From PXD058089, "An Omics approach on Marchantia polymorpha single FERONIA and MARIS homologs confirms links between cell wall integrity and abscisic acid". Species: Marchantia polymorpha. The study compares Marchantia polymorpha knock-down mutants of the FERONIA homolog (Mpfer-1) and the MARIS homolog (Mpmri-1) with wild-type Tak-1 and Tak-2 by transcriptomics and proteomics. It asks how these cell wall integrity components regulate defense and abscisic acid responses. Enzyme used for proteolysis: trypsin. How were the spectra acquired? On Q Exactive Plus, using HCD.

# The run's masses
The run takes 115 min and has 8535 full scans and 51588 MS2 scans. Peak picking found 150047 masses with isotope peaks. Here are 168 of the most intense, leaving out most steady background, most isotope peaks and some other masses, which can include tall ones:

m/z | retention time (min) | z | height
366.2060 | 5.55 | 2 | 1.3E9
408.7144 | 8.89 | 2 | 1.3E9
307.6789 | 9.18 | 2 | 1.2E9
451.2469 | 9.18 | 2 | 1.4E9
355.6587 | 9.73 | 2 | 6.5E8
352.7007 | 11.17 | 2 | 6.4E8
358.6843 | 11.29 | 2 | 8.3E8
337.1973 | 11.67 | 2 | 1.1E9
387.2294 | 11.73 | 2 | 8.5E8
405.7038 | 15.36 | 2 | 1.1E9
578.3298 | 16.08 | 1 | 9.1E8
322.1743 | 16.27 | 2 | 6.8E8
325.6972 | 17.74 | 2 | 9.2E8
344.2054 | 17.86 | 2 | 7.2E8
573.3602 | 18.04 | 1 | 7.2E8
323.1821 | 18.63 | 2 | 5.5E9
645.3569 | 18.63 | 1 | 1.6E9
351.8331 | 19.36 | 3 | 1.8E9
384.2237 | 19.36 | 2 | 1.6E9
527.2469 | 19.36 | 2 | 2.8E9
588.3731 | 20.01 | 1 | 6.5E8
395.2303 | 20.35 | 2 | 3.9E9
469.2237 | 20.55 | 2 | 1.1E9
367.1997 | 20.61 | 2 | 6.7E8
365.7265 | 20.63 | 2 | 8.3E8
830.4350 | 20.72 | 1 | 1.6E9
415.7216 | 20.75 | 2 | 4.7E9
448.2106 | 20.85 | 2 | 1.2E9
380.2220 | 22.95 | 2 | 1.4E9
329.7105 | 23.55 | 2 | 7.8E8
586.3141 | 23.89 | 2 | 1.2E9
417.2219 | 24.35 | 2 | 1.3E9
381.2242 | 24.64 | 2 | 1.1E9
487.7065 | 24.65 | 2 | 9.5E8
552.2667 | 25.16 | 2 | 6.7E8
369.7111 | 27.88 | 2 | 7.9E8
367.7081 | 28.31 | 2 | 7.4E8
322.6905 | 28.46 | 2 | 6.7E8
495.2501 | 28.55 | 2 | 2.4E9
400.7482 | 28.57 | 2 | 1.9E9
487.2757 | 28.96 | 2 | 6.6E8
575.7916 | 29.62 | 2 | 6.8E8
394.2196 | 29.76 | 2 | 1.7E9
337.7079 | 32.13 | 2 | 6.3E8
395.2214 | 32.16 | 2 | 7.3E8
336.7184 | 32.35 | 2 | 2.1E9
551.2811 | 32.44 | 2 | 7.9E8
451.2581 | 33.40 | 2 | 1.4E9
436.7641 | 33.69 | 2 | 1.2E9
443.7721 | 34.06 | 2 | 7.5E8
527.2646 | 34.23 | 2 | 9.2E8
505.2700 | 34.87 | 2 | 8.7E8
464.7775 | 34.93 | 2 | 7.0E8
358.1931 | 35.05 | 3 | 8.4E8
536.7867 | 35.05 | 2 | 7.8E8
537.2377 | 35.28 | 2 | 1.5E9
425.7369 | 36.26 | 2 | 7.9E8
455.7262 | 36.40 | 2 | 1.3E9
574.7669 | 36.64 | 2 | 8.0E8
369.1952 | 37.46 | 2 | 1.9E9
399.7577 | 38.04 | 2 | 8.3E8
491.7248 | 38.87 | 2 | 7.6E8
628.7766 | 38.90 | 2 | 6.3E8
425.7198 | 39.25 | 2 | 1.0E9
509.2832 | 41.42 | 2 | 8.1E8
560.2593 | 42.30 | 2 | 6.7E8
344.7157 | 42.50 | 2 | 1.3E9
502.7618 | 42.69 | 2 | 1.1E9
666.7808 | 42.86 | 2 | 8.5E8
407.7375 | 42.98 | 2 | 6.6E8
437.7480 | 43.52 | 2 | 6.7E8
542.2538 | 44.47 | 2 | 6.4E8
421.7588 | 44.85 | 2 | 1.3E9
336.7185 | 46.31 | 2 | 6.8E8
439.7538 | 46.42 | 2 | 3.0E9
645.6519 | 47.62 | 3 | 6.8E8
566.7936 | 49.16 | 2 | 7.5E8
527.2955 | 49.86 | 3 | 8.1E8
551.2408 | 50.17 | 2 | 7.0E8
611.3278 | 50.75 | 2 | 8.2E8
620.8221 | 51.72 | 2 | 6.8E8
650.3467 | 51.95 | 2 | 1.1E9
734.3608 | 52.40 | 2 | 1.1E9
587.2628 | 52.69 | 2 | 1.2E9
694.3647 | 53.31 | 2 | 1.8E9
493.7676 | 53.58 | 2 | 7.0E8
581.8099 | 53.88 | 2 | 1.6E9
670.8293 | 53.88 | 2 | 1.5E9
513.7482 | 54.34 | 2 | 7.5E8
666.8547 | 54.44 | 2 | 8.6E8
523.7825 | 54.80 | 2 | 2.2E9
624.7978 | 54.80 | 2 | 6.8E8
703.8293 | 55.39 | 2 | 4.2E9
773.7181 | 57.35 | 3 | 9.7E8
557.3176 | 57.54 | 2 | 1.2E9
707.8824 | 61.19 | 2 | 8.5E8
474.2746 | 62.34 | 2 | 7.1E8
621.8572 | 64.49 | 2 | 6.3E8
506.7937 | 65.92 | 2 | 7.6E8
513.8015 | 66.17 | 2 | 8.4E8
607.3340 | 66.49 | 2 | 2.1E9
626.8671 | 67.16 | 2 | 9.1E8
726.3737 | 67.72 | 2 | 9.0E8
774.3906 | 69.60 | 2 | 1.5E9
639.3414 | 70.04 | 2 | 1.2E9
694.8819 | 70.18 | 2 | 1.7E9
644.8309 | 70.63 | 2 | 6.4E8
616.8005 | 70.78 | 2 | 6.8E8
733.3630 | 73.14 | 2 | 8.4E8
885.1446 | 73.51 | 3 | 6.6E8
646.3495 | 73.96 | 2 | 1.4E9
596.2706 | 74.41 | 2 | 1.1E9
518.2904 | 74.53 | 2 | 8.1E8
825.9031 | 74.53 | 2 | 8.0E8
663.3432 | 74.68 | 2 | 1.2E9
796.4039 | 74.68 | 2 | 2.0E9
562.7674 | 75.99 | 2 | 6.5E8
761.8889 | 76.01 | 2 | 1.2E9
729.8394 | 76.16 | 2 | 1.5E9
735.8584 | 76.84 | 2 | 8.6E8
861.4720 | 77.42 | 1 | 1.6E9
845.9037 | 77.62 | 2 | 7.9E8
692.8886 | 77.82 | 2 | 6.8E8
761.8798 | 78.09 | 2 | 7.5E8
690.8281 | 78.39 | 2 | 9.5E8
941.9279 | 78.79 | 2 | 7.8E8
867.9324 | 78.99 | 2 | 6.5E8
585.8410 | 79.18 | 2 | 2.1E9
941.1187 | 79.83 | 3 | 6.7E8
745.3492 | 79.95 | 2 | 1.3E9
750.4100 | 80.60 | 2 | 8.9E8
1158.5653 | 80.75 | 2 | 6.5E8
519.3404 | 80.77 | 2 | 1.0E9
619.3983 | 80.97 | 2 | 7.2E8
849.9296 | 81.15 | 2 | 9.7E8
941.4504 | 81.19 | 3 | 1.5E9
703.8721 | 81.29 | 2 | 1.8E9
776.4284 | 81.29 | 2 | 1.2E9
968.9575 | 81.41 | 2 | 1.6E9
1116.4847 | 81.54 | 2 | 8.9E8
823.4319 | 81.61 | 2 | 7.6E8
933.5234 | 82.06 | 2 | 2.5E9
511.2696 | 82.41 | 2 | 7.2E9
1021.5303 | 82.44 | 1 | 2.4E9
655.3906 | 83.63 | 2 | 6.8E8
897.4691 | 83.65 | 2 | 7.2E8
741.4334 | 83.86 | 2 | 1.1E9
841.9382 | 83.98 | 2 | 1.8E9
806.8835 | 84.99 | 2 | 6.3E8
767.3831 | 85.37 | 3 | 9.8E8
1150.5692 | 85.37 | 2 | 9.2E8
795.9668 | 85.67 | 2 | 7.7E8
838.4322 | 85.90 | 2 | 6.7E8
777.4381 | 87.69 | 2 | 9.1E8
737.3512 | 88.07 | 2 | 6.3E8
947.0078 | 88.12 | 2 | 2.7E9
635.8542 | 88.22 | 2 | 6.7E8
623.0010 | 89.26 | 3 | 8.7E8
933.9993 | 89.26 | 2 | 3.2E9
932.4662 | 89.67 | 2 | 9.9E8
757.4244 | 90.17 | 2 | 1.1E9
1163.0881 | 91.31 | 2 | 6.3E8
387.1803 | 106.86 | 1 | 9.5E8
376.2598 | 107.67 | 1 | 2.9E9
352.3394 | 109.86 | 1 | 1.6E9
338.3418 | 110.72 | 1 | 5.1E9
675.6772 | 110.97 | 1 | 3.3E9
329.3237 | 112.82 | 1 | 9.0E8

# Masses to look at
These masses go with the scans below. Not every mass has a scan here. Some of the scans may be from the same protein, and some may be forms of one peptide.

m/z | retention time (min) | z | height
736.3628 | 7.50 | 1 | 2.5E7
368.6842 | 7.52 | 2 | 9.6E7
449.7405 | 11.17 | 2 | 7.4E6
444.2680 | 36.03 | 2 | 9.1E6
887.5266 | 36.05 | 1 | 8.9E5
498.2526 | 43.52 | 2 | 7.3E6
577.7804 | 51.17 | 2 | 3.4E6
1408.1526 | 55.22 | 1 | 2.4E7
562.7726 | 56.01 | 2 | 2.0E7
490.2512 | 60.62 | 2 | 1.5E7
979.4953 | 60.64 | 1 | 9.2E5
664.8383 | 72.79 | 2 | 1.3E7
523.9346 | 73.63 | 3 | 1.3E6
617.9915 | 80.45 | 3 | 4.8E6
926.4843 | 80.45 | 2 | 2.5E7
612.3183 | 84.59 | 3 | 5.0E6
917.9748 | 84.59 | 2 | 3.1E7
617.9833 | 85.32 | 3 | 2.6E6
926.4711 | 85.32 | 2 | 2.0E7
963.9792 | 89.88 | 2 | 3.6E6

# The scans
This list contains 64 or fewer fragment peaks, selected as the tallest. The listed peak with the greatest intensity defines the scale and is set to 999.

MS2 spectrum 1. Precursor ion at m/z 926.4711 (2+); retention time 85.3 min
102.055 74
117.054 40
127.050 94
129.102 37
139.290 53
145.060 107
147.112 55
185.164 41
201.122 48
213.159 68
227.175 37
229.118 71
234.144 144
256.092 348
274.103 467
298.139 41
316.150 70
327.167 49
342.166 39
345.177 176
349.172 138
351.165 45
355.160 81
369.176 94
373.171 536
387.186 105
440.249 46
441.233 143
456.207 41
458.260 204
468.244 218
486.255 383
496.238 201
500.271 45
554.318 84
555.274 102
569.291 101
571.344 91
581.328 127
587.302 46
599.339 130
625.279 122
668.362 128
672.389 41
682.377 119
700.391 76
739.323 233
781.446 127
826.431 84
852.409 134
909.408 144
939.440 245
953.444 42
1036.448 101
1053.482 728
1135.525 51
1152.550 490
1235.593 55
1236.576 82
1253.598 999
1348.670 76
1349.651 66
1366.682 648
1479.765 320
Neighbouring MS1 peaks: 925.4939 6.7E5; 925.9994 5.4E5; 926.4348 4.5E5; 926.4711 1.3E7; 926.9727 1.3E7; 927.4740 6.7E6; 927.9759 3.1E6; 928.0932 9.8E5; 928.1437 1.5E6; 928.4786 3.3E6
Assignments:
m/z 102.055: immonium E
m/z 127.050: b2-H2O
m/z 129.102: y1-H2O
m/z 145.060: b2
m/z 147.112: y1
m/z 185.164: int. VL-CO
m/z 201.122: int. TV
m/z 213.159: int. VL
m/z 227.175: int. LL
m/z 229.118: int. EV
m/z 234.144: y2
m/z 256.092: b3-H2O
m/z 274.103: b3
m/z 298.139: int. SEV-H2O
m/z 316.150: int. SEV
m/z 345.177: a4
m/z 349.172: y3
m/z 355.160: b4-H2O
m/z 373.171: b4
m/z 458.260: a5
m/z 468.244: b5-H2O
m/z 486.255: b5
m/z 496.238: y4
m/z 571.344: a6
m/z 581.328: b6-H2O
m/z 599.339: b6
m/z 625.279: y5
m/z 672.389: a7
m/z 682.377: b7-H2O
m/z 700.391: b7
m/z 739.323: y6
m/z 781.446: b8-H2O
m/z 852.409: y7
m/z 939.440: y8
m/z 1036.448: y9-NH3
m/z 1053.482: y9
m/z 1135.525: y10-NH3
m/z 1152.550: y10
m/z 1235.593: y11-H2O
m/z 1236.576: y11-NH3
m/z 1253.598: y11
m/z 1348.670: y12-H2O
m/z 1349.651: y12-NH3
m/z 1366.682: y12
m/z 1479.765: y13
Assignment: GSEVLLTVNSLNEFDSK
Reliability: 99%
Other possibilities: -

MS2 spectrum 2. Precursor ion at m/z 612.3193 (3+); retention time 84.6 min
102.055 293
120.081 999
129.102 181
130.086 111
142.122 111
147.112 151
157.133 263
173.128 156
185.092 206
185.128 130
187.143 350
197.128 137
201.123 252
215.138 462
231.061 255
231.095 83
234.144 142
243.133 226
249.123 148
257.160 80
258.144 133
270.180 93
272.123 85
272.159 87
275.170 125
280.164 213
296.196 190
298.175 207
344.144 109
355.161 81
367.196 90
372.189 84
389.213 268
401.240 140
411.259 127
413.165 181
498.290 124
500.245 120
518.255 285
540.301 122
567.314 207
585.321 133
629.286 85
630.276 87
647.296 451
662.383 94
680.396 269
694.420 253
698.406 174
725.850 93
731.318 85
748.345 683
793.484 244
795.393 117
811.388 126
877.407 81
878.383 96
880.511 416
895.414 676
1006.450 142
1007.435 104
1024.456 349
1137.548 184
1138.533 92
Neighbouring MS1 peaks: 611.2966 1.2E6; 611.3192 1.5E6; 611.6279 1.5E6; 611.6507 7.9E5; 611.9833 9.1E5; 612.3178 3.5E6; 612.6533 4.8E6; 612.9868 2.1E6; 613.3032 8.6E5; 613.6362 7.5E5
Assignments:
m/z 102.055: immonium E
m/z 120.081: immonium F
m/z 129.102: y1-H2O
m/z 130.086: y1-NH3
m/z 147.112: y1
m/z 173.128: int. TV-CO
m/z 185.092: int. SP
m/z 187.143: a2
m/z 197.128: b2-H2O
m/z 201.123: int. TV
m/z 215.138: b2
m/z 231.095: int. TE
m/z 243.133: int. LE
m/z 249.123: int. FT
m/z 257.160: y2-H2O
m/z 258.144: y2-NH3
m/z 272.123: int. SPS
m/z 275.170: y2
m/z 280.164: int. PSI-H2O
m/z 296.196: b3-H2O
m/z 298.175: int. PSI
m/z 372.189: y3-NH3
m/z 389.213: y3
m/z 401.240: b4
m/z 411.259: int. PSIL
m/z 498.290: b5
m/z 500.245: y4-H2O
m/z 518.255: y4
m/z 540.301: int. PSILE
m/z 567.314: b6-H2O
m/z 585.321: b6
m/z 629.286: y5-H2O
m/z 630.276: y5-NH3
m/z 647.296: y5
m/z 680.396: b7-H2O
m/z 698.406: b7
m/z 731.318: y6-NH3
m/z 748.345: y6
m/z 793.484: b8-H2O
m/z 877.407: y7-H2O
m/z 878.383: y7-NH3
m/z 895.414: y7
m/z 1006.450: y8-H2O
m/z 1007.435: y8-NH3
m/z 1024.456: y8
m/z 1137.548: y9
Assignment: ITVSPSILEFTEENQK
Reliability: 99%
Other possibilities: -

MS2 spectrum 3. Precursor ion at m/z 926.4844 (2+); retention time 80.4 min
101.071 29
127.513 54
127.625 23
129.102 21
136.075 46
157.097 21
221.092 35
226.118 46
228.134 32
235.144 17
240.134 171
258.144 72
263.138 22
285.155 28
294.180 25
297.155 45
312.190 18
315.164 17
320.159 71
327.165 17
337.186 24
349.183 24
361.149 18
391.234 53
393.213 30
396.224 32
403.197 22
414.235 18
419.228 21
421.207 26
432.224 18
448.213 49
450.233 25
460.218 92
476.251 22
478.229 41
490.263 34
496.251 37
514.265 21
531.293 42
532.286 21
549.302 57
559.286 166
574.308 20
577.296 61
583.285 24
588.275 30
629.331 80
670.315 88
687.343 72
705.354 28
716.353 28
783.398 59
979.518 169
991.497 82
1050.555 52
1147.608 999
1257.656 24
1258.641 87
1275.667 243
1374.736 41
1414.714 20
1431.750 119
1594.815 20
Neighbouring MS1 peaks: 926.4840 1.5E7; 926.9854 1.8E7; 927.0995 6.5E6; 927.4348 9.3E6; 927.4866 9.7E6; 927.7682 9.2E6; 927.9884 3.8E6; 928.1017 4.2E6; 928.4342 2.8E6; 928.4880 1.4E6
Assignments:
m/z 101.071: immonium Q
m/z 129.102: int. GV-CO
m/z 136.075: immonium Y
m/z 157.097: int. GV
m/z 221.092: int. YG
m/z 226.118: int. QP
m/z 228.134: int. VQ
m/z 235.144: int. VY-CO
m/z 240.134: b3-H2O
m/z 258.144: b3
m/z 263.138: int. VY
m/z 285.155: int. GVQ
m/z 297.155: int. QPA
m/z 320.159: int. VYG
m/z 349.183: y3
m/z 393.213: a4
m/z 396.224: int. VQPA
m/z 403.197: b4-H2O
m/z 419.228: int. VYGV
m/z 421.207: b4
m/z 450.233: a5
m/z 460.218: b5-H2O
m/z 478.229: b5
m/z 490.263: y9²⁺
m/z 496.251: y4
m/z 549.302: a6
m/z 559.286: b6-H2O
m/z 574.308: y11²⁺
m/z 577.296: b6
m/z 583.285: y5
m/z 629.331: y12-H2O²⁺
m/z 670.315: y6
m/z 687.343: b7-H2O
m/z 705.354: b7
m/z 783.398: y7
m/z 979.518: y9
m/z 1050.555: y10
m/z 1147.608: y11
m/z 1257.656: y12-H2O
m/z 1258.641: y12-NH3
m/z 1275.667: y12
m/z 1374.736: y13
m/z 1431.750: y14
m/z 1594.815: y15
Assignment: GTVYGVQPAPVISSFSSR
Reliability: 98%
Other possibilities: -

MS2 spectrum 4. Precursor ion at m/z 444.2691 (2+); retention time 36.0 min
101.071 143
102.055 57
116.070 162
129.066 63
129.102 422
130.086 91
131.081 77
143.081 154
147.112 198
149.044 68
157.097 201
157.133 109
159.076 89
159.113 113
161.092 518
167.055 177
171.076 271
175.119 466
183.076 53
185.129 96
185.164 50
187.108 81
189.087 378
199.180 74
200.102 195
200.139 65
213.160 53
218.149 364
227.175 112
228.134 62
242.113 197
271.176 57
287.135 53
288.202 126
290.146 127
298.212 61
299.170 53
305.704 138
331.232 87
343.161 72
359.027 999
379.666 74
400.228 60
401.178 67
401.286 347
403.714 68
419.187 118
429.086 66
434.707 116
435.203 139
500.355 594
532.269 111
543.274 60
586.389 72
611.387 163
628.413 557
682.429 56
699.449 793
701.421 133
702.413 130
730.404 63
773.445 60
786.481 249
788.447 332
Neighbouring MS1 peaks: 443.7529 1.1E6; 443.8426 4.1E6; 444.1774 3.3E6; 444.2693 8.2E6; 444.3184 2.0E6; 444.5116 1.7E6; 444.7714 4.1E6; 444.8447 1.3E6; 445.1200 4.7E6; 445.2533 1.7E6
Assignments:
m/z 101.071: immonium Q
m/z 131.081: int. SA-CO
m/z 159.076: int. SA
m/z 161.092: a2
m/z 171.076: b2-H2O
m/z 175.119: y1
m/z 185.164: int. VI-CO
m/z 189.087: b2
m/z 199.180: int. IL-CO
m/z 200.102: int. AQ
m/z 200.139: int. QV-CO
m/z 213.160: int. VI
m/z 227.175: int. IL
m/z 228.134: int. QV
m/z 242.113: b3-H2O
m/z 271.176: y2-NH3
m/z 287.135: int. SAQ
m/z 288.202: y2
m/z 299.170: int. AQV
m/z 401.286: y3
m/z 500.355: y4
m/z 611.387: y5-NH3
m/z 628.413: y5
m/z 682.429: y6-NH3
m/z 699.449: y6
m/z 786.481: y7
Assignment: TSAQVILR
Reliability: 99%
Other possibilities: -

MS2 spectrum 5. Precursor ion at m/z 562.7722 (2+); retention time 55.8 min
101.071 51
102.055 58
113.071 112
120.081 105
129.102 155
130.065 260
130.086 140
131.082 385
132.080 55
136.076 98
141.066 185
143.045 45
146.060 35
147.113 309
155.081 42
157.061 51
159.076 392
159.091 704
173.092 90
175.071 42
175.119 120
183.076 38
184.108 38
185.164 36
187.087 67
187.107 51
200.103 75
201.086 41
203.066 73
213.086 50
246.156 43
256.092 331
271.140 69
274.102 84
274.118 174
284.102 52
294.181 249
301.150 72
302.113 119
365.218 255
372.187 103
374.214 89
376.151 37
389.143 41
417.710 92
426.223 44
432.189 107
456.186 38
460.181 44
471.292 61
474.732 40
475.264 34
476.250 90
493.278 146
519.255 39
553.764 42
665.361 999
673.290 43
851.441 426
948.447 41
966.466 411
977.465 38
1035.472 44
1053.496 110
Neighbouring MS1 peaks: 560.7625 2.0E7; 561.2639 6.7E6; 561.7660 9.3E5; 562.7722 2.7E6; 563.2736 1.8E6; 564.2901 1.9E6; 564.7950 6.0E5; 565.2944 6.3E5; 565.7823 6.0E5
Assignments:
m/z 101.071: immonium Q
m/z 120.081: immonium F
m/z 129.102: y1-H2O
m/z 130.086: y1-NH3
m/z 131.082: a2
m/z 141.066: b2-H2O
m/z 147.113: y1
m/z 155.081: int. TA-H2O
m/z 159.076: b2
m/z 159.091: immonium W
m/z 173.092: int. TA
m/z 175.071: int. SD-CO
m/z 200.103: int. AQ
m/z 203.066: int. SD
m/z 256.092: b3-H2O
m/z 271.140: int. AQA
m/z 274.102: b3
m/z 274.118: int. DW-CO
m/z 294.181: y2
m/z 301.150: int. TAQ
m/z 302.113: int. DW
m/z 365.218: y3
m/z 372.187: int. TAQA
m/z 389.143: int. SDW
m/z 417.710: y7-NH3²⁺
m/z 426.223: y7²⁺
m/z 432.189: a4
m/z 460.181: b4
m/z 474.732: y8-H2O²⁺
m/z 475.264: y4-H2O
m/z 476.250: y4-NH3
m/z 493.278: y4
m/z 553.764: p-H2O²⁺
m/z 665.361: y6
m/z 851.441: y7
m/z 948.447: y8-H2O
m/z 966.466: y8
m/z 1053.496: y9
Assignment: ASDWTAQAFK
Reliability: 99%
Other possibilities: -

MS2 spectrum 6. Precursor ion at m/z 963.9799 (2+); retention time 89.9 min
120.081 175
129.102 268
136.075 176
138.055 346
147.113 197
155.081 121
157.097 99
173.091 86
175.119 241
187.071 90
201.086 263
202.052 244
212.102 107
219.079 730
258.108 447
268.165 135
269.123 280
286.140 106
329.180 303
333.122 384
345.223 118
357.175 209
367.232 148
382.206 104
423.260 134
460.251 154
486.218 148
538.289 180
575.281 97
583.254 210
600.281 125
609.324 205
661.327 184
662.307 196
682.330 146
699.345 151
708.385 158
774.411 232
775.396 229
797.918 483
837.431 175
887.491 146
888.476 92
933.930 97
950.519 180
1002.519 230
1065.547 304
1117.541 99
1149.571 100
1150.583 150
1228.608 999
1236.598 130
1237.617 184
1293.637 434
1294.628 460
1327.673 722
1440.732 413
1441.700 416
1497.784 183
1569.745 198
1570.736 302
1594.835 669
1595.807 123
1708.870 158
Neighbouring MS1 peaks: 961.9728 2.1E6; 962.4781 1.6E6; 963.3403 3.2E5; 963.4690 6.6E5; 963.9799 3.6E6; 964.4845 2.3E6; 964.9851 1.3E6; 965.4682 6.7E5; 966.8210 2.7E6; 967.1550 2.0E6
Assignments:
m/z 129.102: y1-H2O
m/z 136.075: immonium Y
m/z 147.113: y1
m/z 155.081: b2-CH4SO
m/z 187.071: int. AD
m/z 212.102: int. NP
m/z 219.079: b2
m/z 268.165: int. PGL
m/z 269.123: b3-CH4SO
m/z 286.140: int. VAD
m/z 333.122: b3
m/z 367.232: int. PGLV
m/z 382.206: int. NPGL
m/z 423.260: y3
m/z 538.289: y4
m/z 583.254: b6-NH3
m/z 600.281: b6
m/z 609.324: y5
m/z 682.330: b7-NH3
m/z 699.345: b7
m/z 708.385: y6
m/z 797.918: y14²⁺
m/z 837.431: y7
m/z 950.519: y8
m/z 1065.547: y9
m/z 1228.608: y10
m/z 1327.673: y11
m/z 1497.784: y13
m/z 1594.835: y14
m/z 1708.870: y15
Assignment: AM(+15.99)NPGLVYDLEVADYIK
Reliability: 99%
Other possibilities: -

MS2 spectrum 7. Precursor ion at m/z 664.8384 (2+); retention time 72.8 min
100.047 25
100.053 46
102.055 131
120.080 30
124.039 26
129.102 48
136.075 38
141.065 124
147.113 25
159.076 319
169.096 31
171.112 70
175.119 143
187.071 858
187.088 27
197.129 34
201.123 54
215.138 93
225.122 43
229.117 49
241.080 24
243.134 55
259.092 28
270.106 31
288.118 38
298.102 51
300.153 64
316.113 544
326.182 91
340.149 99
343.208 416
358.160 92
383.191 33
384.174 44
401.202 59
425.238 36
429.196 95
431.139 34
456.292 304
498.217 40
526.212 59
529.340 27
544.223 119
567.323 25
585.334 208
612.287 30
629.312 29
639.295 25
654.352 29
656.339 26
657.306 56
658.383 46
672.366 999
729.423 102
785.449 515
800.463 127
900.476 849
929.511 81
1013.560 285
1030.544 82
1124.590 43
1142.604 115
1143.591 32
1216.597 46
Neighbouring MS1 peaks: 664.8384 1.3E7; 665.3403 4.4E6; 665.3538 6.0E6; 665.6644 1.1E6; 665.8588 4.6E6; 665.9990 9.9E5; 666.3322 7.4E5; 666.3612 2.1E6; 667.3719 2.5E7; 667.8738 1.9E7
Assignments:
m/z 102.055: immonium E
m/z 159.076: a2
m/z 169.096: int. PA
m/z 175.119: y1
m/z 187.071: b2
m/z 201.123: int. IS
m/z 215.138: int. EL-CO
m/z 225.122: int. EL-H2O
m/z 229.117: int. LD
m/z 241.080: int. EE-H2O
m/z 243.134: int. EL
m/z 259.092: int. EE
m/z 288.118: a3
m/z 298.102: b3-H2O
m/z 316.113: b3
m/z 326.182: y3-NH3
m/z 340.149: int. ELD-H2O
m/z 343.208: y3
m/z 358.160: int. ELD
m/z 401.202: a4
m/z 429.196: b4
m/z 456.292: y4
m/z 526.212: b5-H2O
m/z 544.223: b5
m/z 567.323: y5-H2O
m/z 585.334: y5
m/z 629.312: a6
m/z 639.295: b6-H2O
m/z 654.352: y6-H2O
m/z 657.306: b6
m/z 672.366: y6
m/z 785.449: y7
m/z 900.476: y8
m/z 1013.560: y9
m/z 1124.590: y10-H2O
m/z 1142.604: y10
Assignment: GEELDISELPAR
Reliability: 99%
Other possibilities: -

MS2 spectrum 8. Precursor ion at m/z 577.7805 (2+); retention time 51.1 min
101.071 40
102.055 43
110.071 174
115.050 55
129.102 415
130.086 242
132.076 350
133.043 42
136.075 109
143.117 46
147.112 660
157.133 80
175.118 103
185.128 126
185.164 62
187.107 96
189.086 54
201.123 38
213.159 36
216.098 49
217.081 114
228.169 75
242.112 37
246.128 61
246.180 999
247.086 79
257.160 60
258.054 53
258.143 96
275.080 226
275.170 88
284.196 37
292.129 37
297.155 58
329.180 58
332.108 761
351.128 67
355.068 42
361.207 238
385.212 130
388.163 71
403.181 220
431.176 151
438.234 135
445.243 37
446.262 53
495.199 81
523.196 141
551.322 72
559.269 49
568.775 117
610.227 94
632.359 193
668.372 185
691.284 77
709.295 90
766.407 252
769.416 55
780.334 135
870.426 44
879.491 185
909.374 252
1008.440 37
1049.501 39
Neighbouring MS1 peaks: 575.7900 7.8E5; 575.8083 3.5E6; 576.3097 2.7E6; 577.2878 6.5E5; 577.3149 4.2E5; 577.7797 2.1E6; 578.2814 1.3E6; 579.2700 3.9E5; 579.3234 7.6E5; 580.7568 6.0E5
Assignments:
m/z 102.055: immonium E
m/z 110.071: immonium H
m/z 129.102: y1-H2O
m/z 130.086: y1-NH3
m/z 147.112: y1
m/z 228.169: y2-H2O
m/z 246.180: y2
m/z 258.143: int. SVA
m/z 385.212: y7²⁺
m/z 446.262: y4
m/z 495.199: a4
m/z 523.196: b4
m/z 568.775: p-H2O²⁺
m/z 610.227: b5
m/z 632.359: y6
m/z 691.284: b6-H2O
m/z 709.295: b6
m/z 769.416: y7
m/z 780.334: b7
m/z 909.374: b8
m/z 1008.440: b9
Assignment: C(+39.99)ELHSVAEVK
Reliability: 70%
Other possibilities: other 30%

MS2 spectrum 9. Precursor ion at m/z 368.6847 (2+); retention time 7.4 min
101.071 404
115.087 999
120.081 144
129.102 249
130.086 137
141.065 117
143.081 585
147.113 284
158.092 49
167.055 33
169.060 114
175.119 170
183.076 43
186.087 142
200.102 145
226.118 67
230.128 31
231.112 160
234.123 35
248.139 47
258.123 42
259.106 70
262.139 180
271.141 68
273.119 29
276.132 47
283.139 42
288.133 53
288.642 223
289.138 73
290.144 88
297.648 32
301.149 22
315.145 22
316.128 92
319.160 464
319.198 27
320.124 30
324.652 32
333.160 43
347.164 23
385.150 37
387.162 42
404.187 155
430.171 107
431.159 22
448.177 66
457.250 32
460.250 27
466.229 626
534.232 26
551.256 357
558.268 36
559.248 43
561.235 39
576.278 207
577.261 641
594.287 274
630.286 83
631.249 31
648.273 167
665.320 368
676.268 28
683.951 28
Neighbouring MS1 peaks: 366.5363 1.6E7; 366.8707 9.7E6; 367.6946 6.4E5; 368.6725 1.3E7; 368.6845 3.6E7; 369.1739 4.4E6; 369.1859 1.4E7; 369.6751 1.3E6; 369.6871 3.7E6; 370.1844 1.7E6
Assignments:
m/z 101.071: immonium Q
m/z 115.087: a2
m/z 120.081: immonium F
m/z 129.102: y1-H2O
m/z 130.086: y1-NH3
m/z 143.081: b2
m/z 147.113: y1
m/z 200.102: int. AQ
m/z 248.139: int. QF-CO
m/z 262.139: y2
m/z 271.141: b3
m/z 276.132: int. QF
m/z 288.642: y5-H2O²⁺
m/z 297.648: y5²⁺
m/z 301.149: y3-H2O
m/z 319.160: y3
m/z 320.124: int. FGD
m/z 324.652: y6-NH3²⁺
m/z 466.229: y4
m/z 576.278: y5-H2O
m/z 577.261: y5-NH3
m/z 594.287: y5
m/z 665.320: y6
Assignment: AAQFGDK
Reliability: 99%
Other possibilities: -

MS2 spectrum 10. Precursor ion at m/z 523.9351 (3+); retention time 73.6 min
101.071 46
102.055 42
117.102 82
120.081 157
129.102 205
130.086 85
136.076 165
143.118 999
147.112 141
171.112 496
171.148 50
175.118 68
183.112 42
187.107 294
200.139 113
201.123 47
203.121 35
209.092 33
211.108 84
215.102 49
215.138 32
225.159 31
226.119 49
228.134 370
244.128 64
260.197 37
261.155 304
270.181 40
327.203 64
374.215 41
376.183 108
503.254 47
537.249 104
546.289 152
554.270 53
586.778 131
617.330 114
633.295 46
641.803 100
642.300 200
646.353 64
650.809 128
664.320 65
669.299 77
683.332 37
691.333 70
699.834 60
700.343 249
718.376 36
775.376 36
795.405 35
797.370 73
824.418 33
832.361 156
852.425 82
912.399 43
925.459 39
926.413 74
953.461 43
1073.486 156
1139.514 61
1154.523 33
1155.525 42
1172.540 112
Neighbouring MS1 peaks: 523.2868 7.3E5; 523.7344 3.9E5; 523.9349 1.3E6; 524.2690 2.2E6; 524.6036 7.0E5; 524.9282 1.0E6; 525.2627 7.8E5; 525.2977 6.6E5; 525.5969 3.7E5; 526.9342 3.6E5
Assignments: no assignments
Assignment: unassigned

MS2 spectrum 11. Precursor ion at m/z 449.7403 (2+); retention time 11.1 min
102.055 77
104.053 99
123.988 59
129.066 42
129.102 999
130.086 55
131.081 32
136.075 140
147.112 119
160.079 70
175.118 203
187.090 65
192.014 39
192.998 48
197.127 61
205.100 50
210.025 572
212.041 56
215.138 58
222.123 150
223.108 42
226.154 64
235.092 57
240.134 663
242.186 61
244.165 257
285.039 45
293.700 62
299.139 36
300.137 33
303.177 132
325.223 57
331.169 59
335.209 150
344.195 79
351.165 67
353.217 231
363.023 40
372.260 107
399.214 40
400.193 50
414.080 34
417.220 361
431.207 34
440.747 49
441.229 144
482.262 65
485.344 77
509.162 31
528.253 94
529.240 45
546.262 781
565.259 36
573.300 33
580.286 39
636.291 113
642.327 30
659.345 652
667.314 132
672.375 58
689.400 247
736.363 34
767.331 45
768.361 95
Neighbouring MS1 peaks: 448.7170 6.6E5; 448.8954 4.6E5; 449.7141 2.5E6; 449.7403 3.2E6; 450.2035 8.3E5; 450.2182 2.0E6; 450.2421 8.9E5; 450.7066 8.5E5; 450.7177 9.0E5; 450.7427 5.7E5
Assignments:
m/z 102.055: immonium E
m/z 175.118: y1
m/z 222.123: b2-H2O
m/z 223.108: b2-NH3
m/z 240.134: b2
m/z 242.186: int. KI
m/z 303.177: y2
m/z 325.223: a3
m/z 335.209: b3-H2O
m/z 353.217: b3
m/z 400.193: y3-NH3
m/z 417.220: y3
m/z 441.229: p-NH3²⁺
m/z 482.262: b4
m/z 528.253: y4-H2O
m/z 529.240: y4-NH3
m/z 546.262: y4
m/z 659.345: y5
Assignment: (-17.03)-QKIENQR
Reliability: 99%
Other possibilities: -

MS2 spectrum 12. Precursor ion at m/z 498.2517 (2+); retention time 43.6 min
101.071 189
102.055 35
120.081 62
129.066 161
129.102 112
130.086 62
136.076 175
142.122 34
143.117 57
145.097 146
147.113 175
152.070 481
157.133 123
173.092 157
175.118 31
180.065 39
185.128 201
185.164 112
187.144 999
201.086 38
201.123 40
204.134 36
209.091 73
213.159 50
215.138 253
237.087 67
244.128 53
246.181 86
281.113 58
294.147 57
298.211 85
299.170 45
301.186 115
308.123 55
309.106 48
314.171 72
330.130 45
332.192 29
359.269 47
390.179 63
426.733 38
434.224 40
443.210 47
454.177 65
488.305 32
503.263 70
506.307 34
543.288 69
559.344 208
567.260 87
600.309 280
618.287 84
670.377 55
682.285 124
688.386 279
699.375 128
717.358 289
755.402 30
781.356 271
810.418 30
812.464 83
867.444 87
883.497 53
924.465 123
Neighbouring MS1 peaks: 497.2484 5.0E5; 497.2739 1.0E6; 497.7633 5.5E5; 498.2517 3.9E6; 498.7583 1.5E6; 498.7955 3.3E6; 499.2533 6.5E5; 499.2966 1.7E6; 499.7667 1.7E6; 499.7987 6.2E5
Assignments:
m/z 129.102: y1-H2O
m/z 130.086: y1-NH3
m/z 147.113: y1
m/z 187.144: a2
m/z 215.138: b2
m/z 294.147: y2
m/z 390.179: y3-CH4SO
m/z 454.177: y3
m/z 503.263: y4-CH4SO
m/z 567.260: y4
m/z 618.287: y5-CH4SO
m/z 682.285: y5
m/z 717.358: y6-CH4SO
m/z 781.356: y6
Assignment: TIVDIC(+57.02)M(+15.99)K
Reliability: 90%
Other possibilities: -
Probable co-eluting peptide: IALVGPNGAGK [z=2] - b2 185.128, y2 204.134, b3 298.211, y4 332.192, y6 543.288, y7 600.309, y8 699.375, y9 812.464, y10 883.497

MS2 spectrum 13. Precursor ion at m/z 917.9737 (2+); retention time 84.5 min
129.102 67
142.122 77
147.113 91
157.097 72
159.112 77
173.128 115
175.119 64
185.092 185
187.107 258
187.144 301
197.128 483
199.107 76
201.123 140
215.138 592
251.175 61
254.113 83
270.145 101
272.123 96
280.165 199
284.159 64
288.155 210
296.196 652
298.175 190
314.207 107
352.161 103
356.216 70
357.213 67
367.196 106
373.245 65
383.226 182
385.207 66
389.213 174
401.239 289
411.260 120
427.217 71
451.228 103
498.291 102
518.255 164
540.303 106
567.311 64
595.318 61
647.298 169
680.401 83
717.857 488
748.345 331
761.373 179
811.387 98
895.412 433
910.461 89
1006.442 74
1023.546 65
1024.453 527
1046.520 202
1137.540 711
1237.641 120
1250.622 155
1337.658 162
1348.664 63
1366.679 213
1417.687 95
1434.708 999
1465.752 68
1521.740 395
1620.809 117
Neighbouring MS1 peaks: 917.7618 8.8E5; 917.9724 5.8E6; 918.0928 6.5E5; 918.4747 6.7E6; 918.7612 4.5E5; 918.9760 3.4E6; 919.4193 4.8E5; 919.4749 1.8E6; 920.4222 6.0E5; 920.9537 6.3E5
The same neutral mass as scan 2, at another charge and at about the same time. The peaks in common include scan 2's y1, y3, y4, y5, y6, y7, y8 and y9.
Assignments:
m/z 129.102: y1-H2O
m/z 147.113: y1
m/z 157.097: int. SP-CO
m/z 159.112: int. VS-CO
m/z 173.128: int. TV-CO
m/z 185.092: int. SP
m/z 187.107: int. VS
m/z 187.144: a2
m/z 197.128: b2-H2O
m/z 201.123: int. TV
m/z 215.138: b2
m/z 254.113: int. SPS-H2O
m/z 270.145: int. TVS-H2O
m/z 272.123: int. SPS
m/z 280.165: int. PSI-H2O
m/z 284.159: int. VSP
m/z 288.155: int. TVS
m/z 296.196: b3-H2O
m/z 298.175: int. PSI
m/z 314.207: b3
m/z 356.216: int. ILE
m/z 373.245: a4
m/z 383.226: b4-H2O
m/z 385.207: int. TVSP
m/z 389.213: y3
m/z 401.239: b4
m/z 411.260: int. PSIL
m/z 498.291: b5
m/z 518.255: y4
m/z 540.303: int. PSILE
m/z 567.311: b6-H2O
m/z 647.298: y5
m/z 680.401: b7-H2O
m/z 717.857: y12²⁺
m/z 748.345: y6
m/z 761.373: y13²⁺
m/z 895.412: y7
m/z 1006.442: y8-H2O
m/z 1024.453: y8
m/z 1137.540: y9
m/z 1250.622: y10
m/z 1337.658: y11
m/z 1417.687: y12-NH3
m/z 1434.708: y12
m/z 1521.740: y13
m/z 1620.809: y14
Assignment: ITVSPSILEFTEENQK
Reliability: 99%
Other possibilities: -

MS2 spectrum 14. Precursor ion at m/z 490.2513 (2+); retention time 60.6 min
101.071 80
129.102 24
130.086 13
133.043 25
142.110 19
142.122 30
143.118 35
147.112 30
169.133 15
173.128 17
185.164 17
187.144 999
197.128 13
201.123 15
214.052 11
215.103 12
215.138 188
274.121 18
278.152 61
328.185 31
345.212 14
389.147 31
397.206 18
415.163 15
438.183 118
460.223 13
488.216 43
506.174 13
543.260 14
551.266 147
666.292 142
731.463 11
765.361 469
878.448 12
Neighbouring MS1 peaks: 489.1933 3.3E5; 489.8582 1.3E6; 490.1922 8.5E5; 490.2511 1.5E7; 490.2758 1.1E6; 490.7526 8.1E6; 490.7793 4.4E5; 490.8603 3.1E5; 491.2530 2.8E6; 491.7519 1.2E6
Relative to scan 12, the neutral mass is about 16.00 Da lighter. The peaks in common include that scan's b2 and y1. Moved by the same mass: scan 12's y2 to 278.152, y3 to 438.183, y4 to 551.266, y5 to 666.292, y6 to 765.361.
Assignments:
m/z 129.102: y1-H2O
m/z 130.086: y1-NH3
m/z 133.043: immonium C(cam)
m/z 147.112: y1
m/z 187.144: a2
m/z 197.128: b2-H2O
m/z 215.103: int. VD
m/z 215.138: b2
m/z 274.121: int. IC(+57.02)
m/z 278.152: y2
m/z 328.185: int. IVD
m/z 389.147: int. DIC(+57.02)
m/z 438.183: y3
m/z 488.216: int. VDIC(+57.02)
m/z 551.266: y4
m/z 666.292: y5
m/z 765.361: y6
m/z 878.448: y7
Assignment: TIVDIC(+57.02)MK
Reliability: 99%
Other possibilities: -

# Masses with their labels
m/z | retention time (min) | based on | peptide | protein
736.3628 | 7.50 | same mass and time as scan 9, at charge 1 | AAQFGDK | 40S ribosomal protein S4 (A0A176W437)
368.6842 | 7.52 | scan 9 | AAQFGDK | 40S ribosomal protein S4 (A0A176W437)
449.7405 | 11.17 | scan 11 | (-17.03)-QKIENQR | Eukaryotic translation initiation factor 3 subunit D (A0A176VGQ9)
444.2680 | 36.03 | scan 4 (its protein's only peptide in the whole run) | TSAQVILR | NADP-dependent oxidoreductase domain-containing protein (A0AAF6AKS8) (rests on one peptide)
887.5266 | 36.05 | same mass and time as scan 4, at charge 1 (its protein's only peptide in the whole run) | TSAQVILR | NADP-dependent oxidoreductase domain-containing protein (A0AAF6AKS8) (rests on one peptide)
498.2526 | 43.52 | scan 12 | TIVDIC(+57.02)M(+15.99)K | Eukaryotic translation initiation factor 3 subunit D (A0A176VGQ9)
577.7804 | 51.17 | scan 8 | C(+39.99)ELHSVAEVK (uncertain) | Eukaryotic translation initiation factor 3 subunit D (A0A176VGQ9), if the peptide is right
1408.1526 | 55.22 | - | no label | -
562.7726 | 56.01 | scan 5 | ASDWTAQAFK | Eukaryotic translation initiation factor 3 subunit D (A0A176VGQ9)
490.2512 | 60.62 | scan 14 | TIVDIC(+57.02)MK | Eukaryotic translation initiation factor 3 subunit D (A0A176VGQ9)
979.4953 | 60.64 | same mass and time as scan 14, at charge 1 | TIVDIC(+57.02)MK | Eukaryotic translation initiation factor 3 subunit D (A0A176VGQ9)
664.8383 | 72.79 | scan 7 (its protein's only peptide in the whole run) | GEELDISELPAR | EKC/KEOPS complex subunit CGI121 (A0A176VE37) (rests on one peptide)
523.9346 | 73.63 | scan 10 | no label | -
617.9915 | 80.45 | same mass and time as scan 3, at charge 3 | GTVYGVQPAPVISSFSSR | Subtilisin-like protease (A0AAF6BFT9)
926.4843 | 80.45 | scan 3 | GTVYGVQPAPVISSFSSR | Subtilisin-like protease (A0AAF6BFT9)
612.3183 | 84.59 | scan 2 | ITVSPSILEFTEENQK | Subtilisin-like protease (A0AAF6BFT9)
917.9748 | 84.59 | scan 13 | ITVSPSILEFTEENQK | Subtilisin-like protease (A0AAF6BFT9)
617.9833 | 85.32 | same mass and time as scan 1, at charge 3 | GSEVLLTVNSLNEFDSK | Eukaryotic translation initiation factor 3 subunit D (A0A176VGQ9)
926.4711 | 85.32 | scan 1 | GSEVLLTVNSLNEFDSK | Eukaryotic translation initiation factor 3 subunit D (A0A176VGQ9)
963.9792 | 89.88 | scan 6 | AM(+15.99)NPGLVYDLEVADYIK | Subtilisin-like protease (A0AAF6BFT9)

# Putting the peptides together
- Scans 1, 5, 11, 12 and 14: 4 peptides of Eukaryotic translation initiation factor 3 subunit D (AXG93_4794s1230, A0A176VGQ9). These scans cover residues 47-56, 384-400, 408-414 and 490-497 of its 561 residues. Scan 8 may belong here too.
- Scans 2, 3, 6 and 13: 3 peptides of Subtilisin-like protease (Mp_5g07150, A0AAF6BFT9). These scans cover residues 504-521, 638-654 and 735-750 of its 801 residues.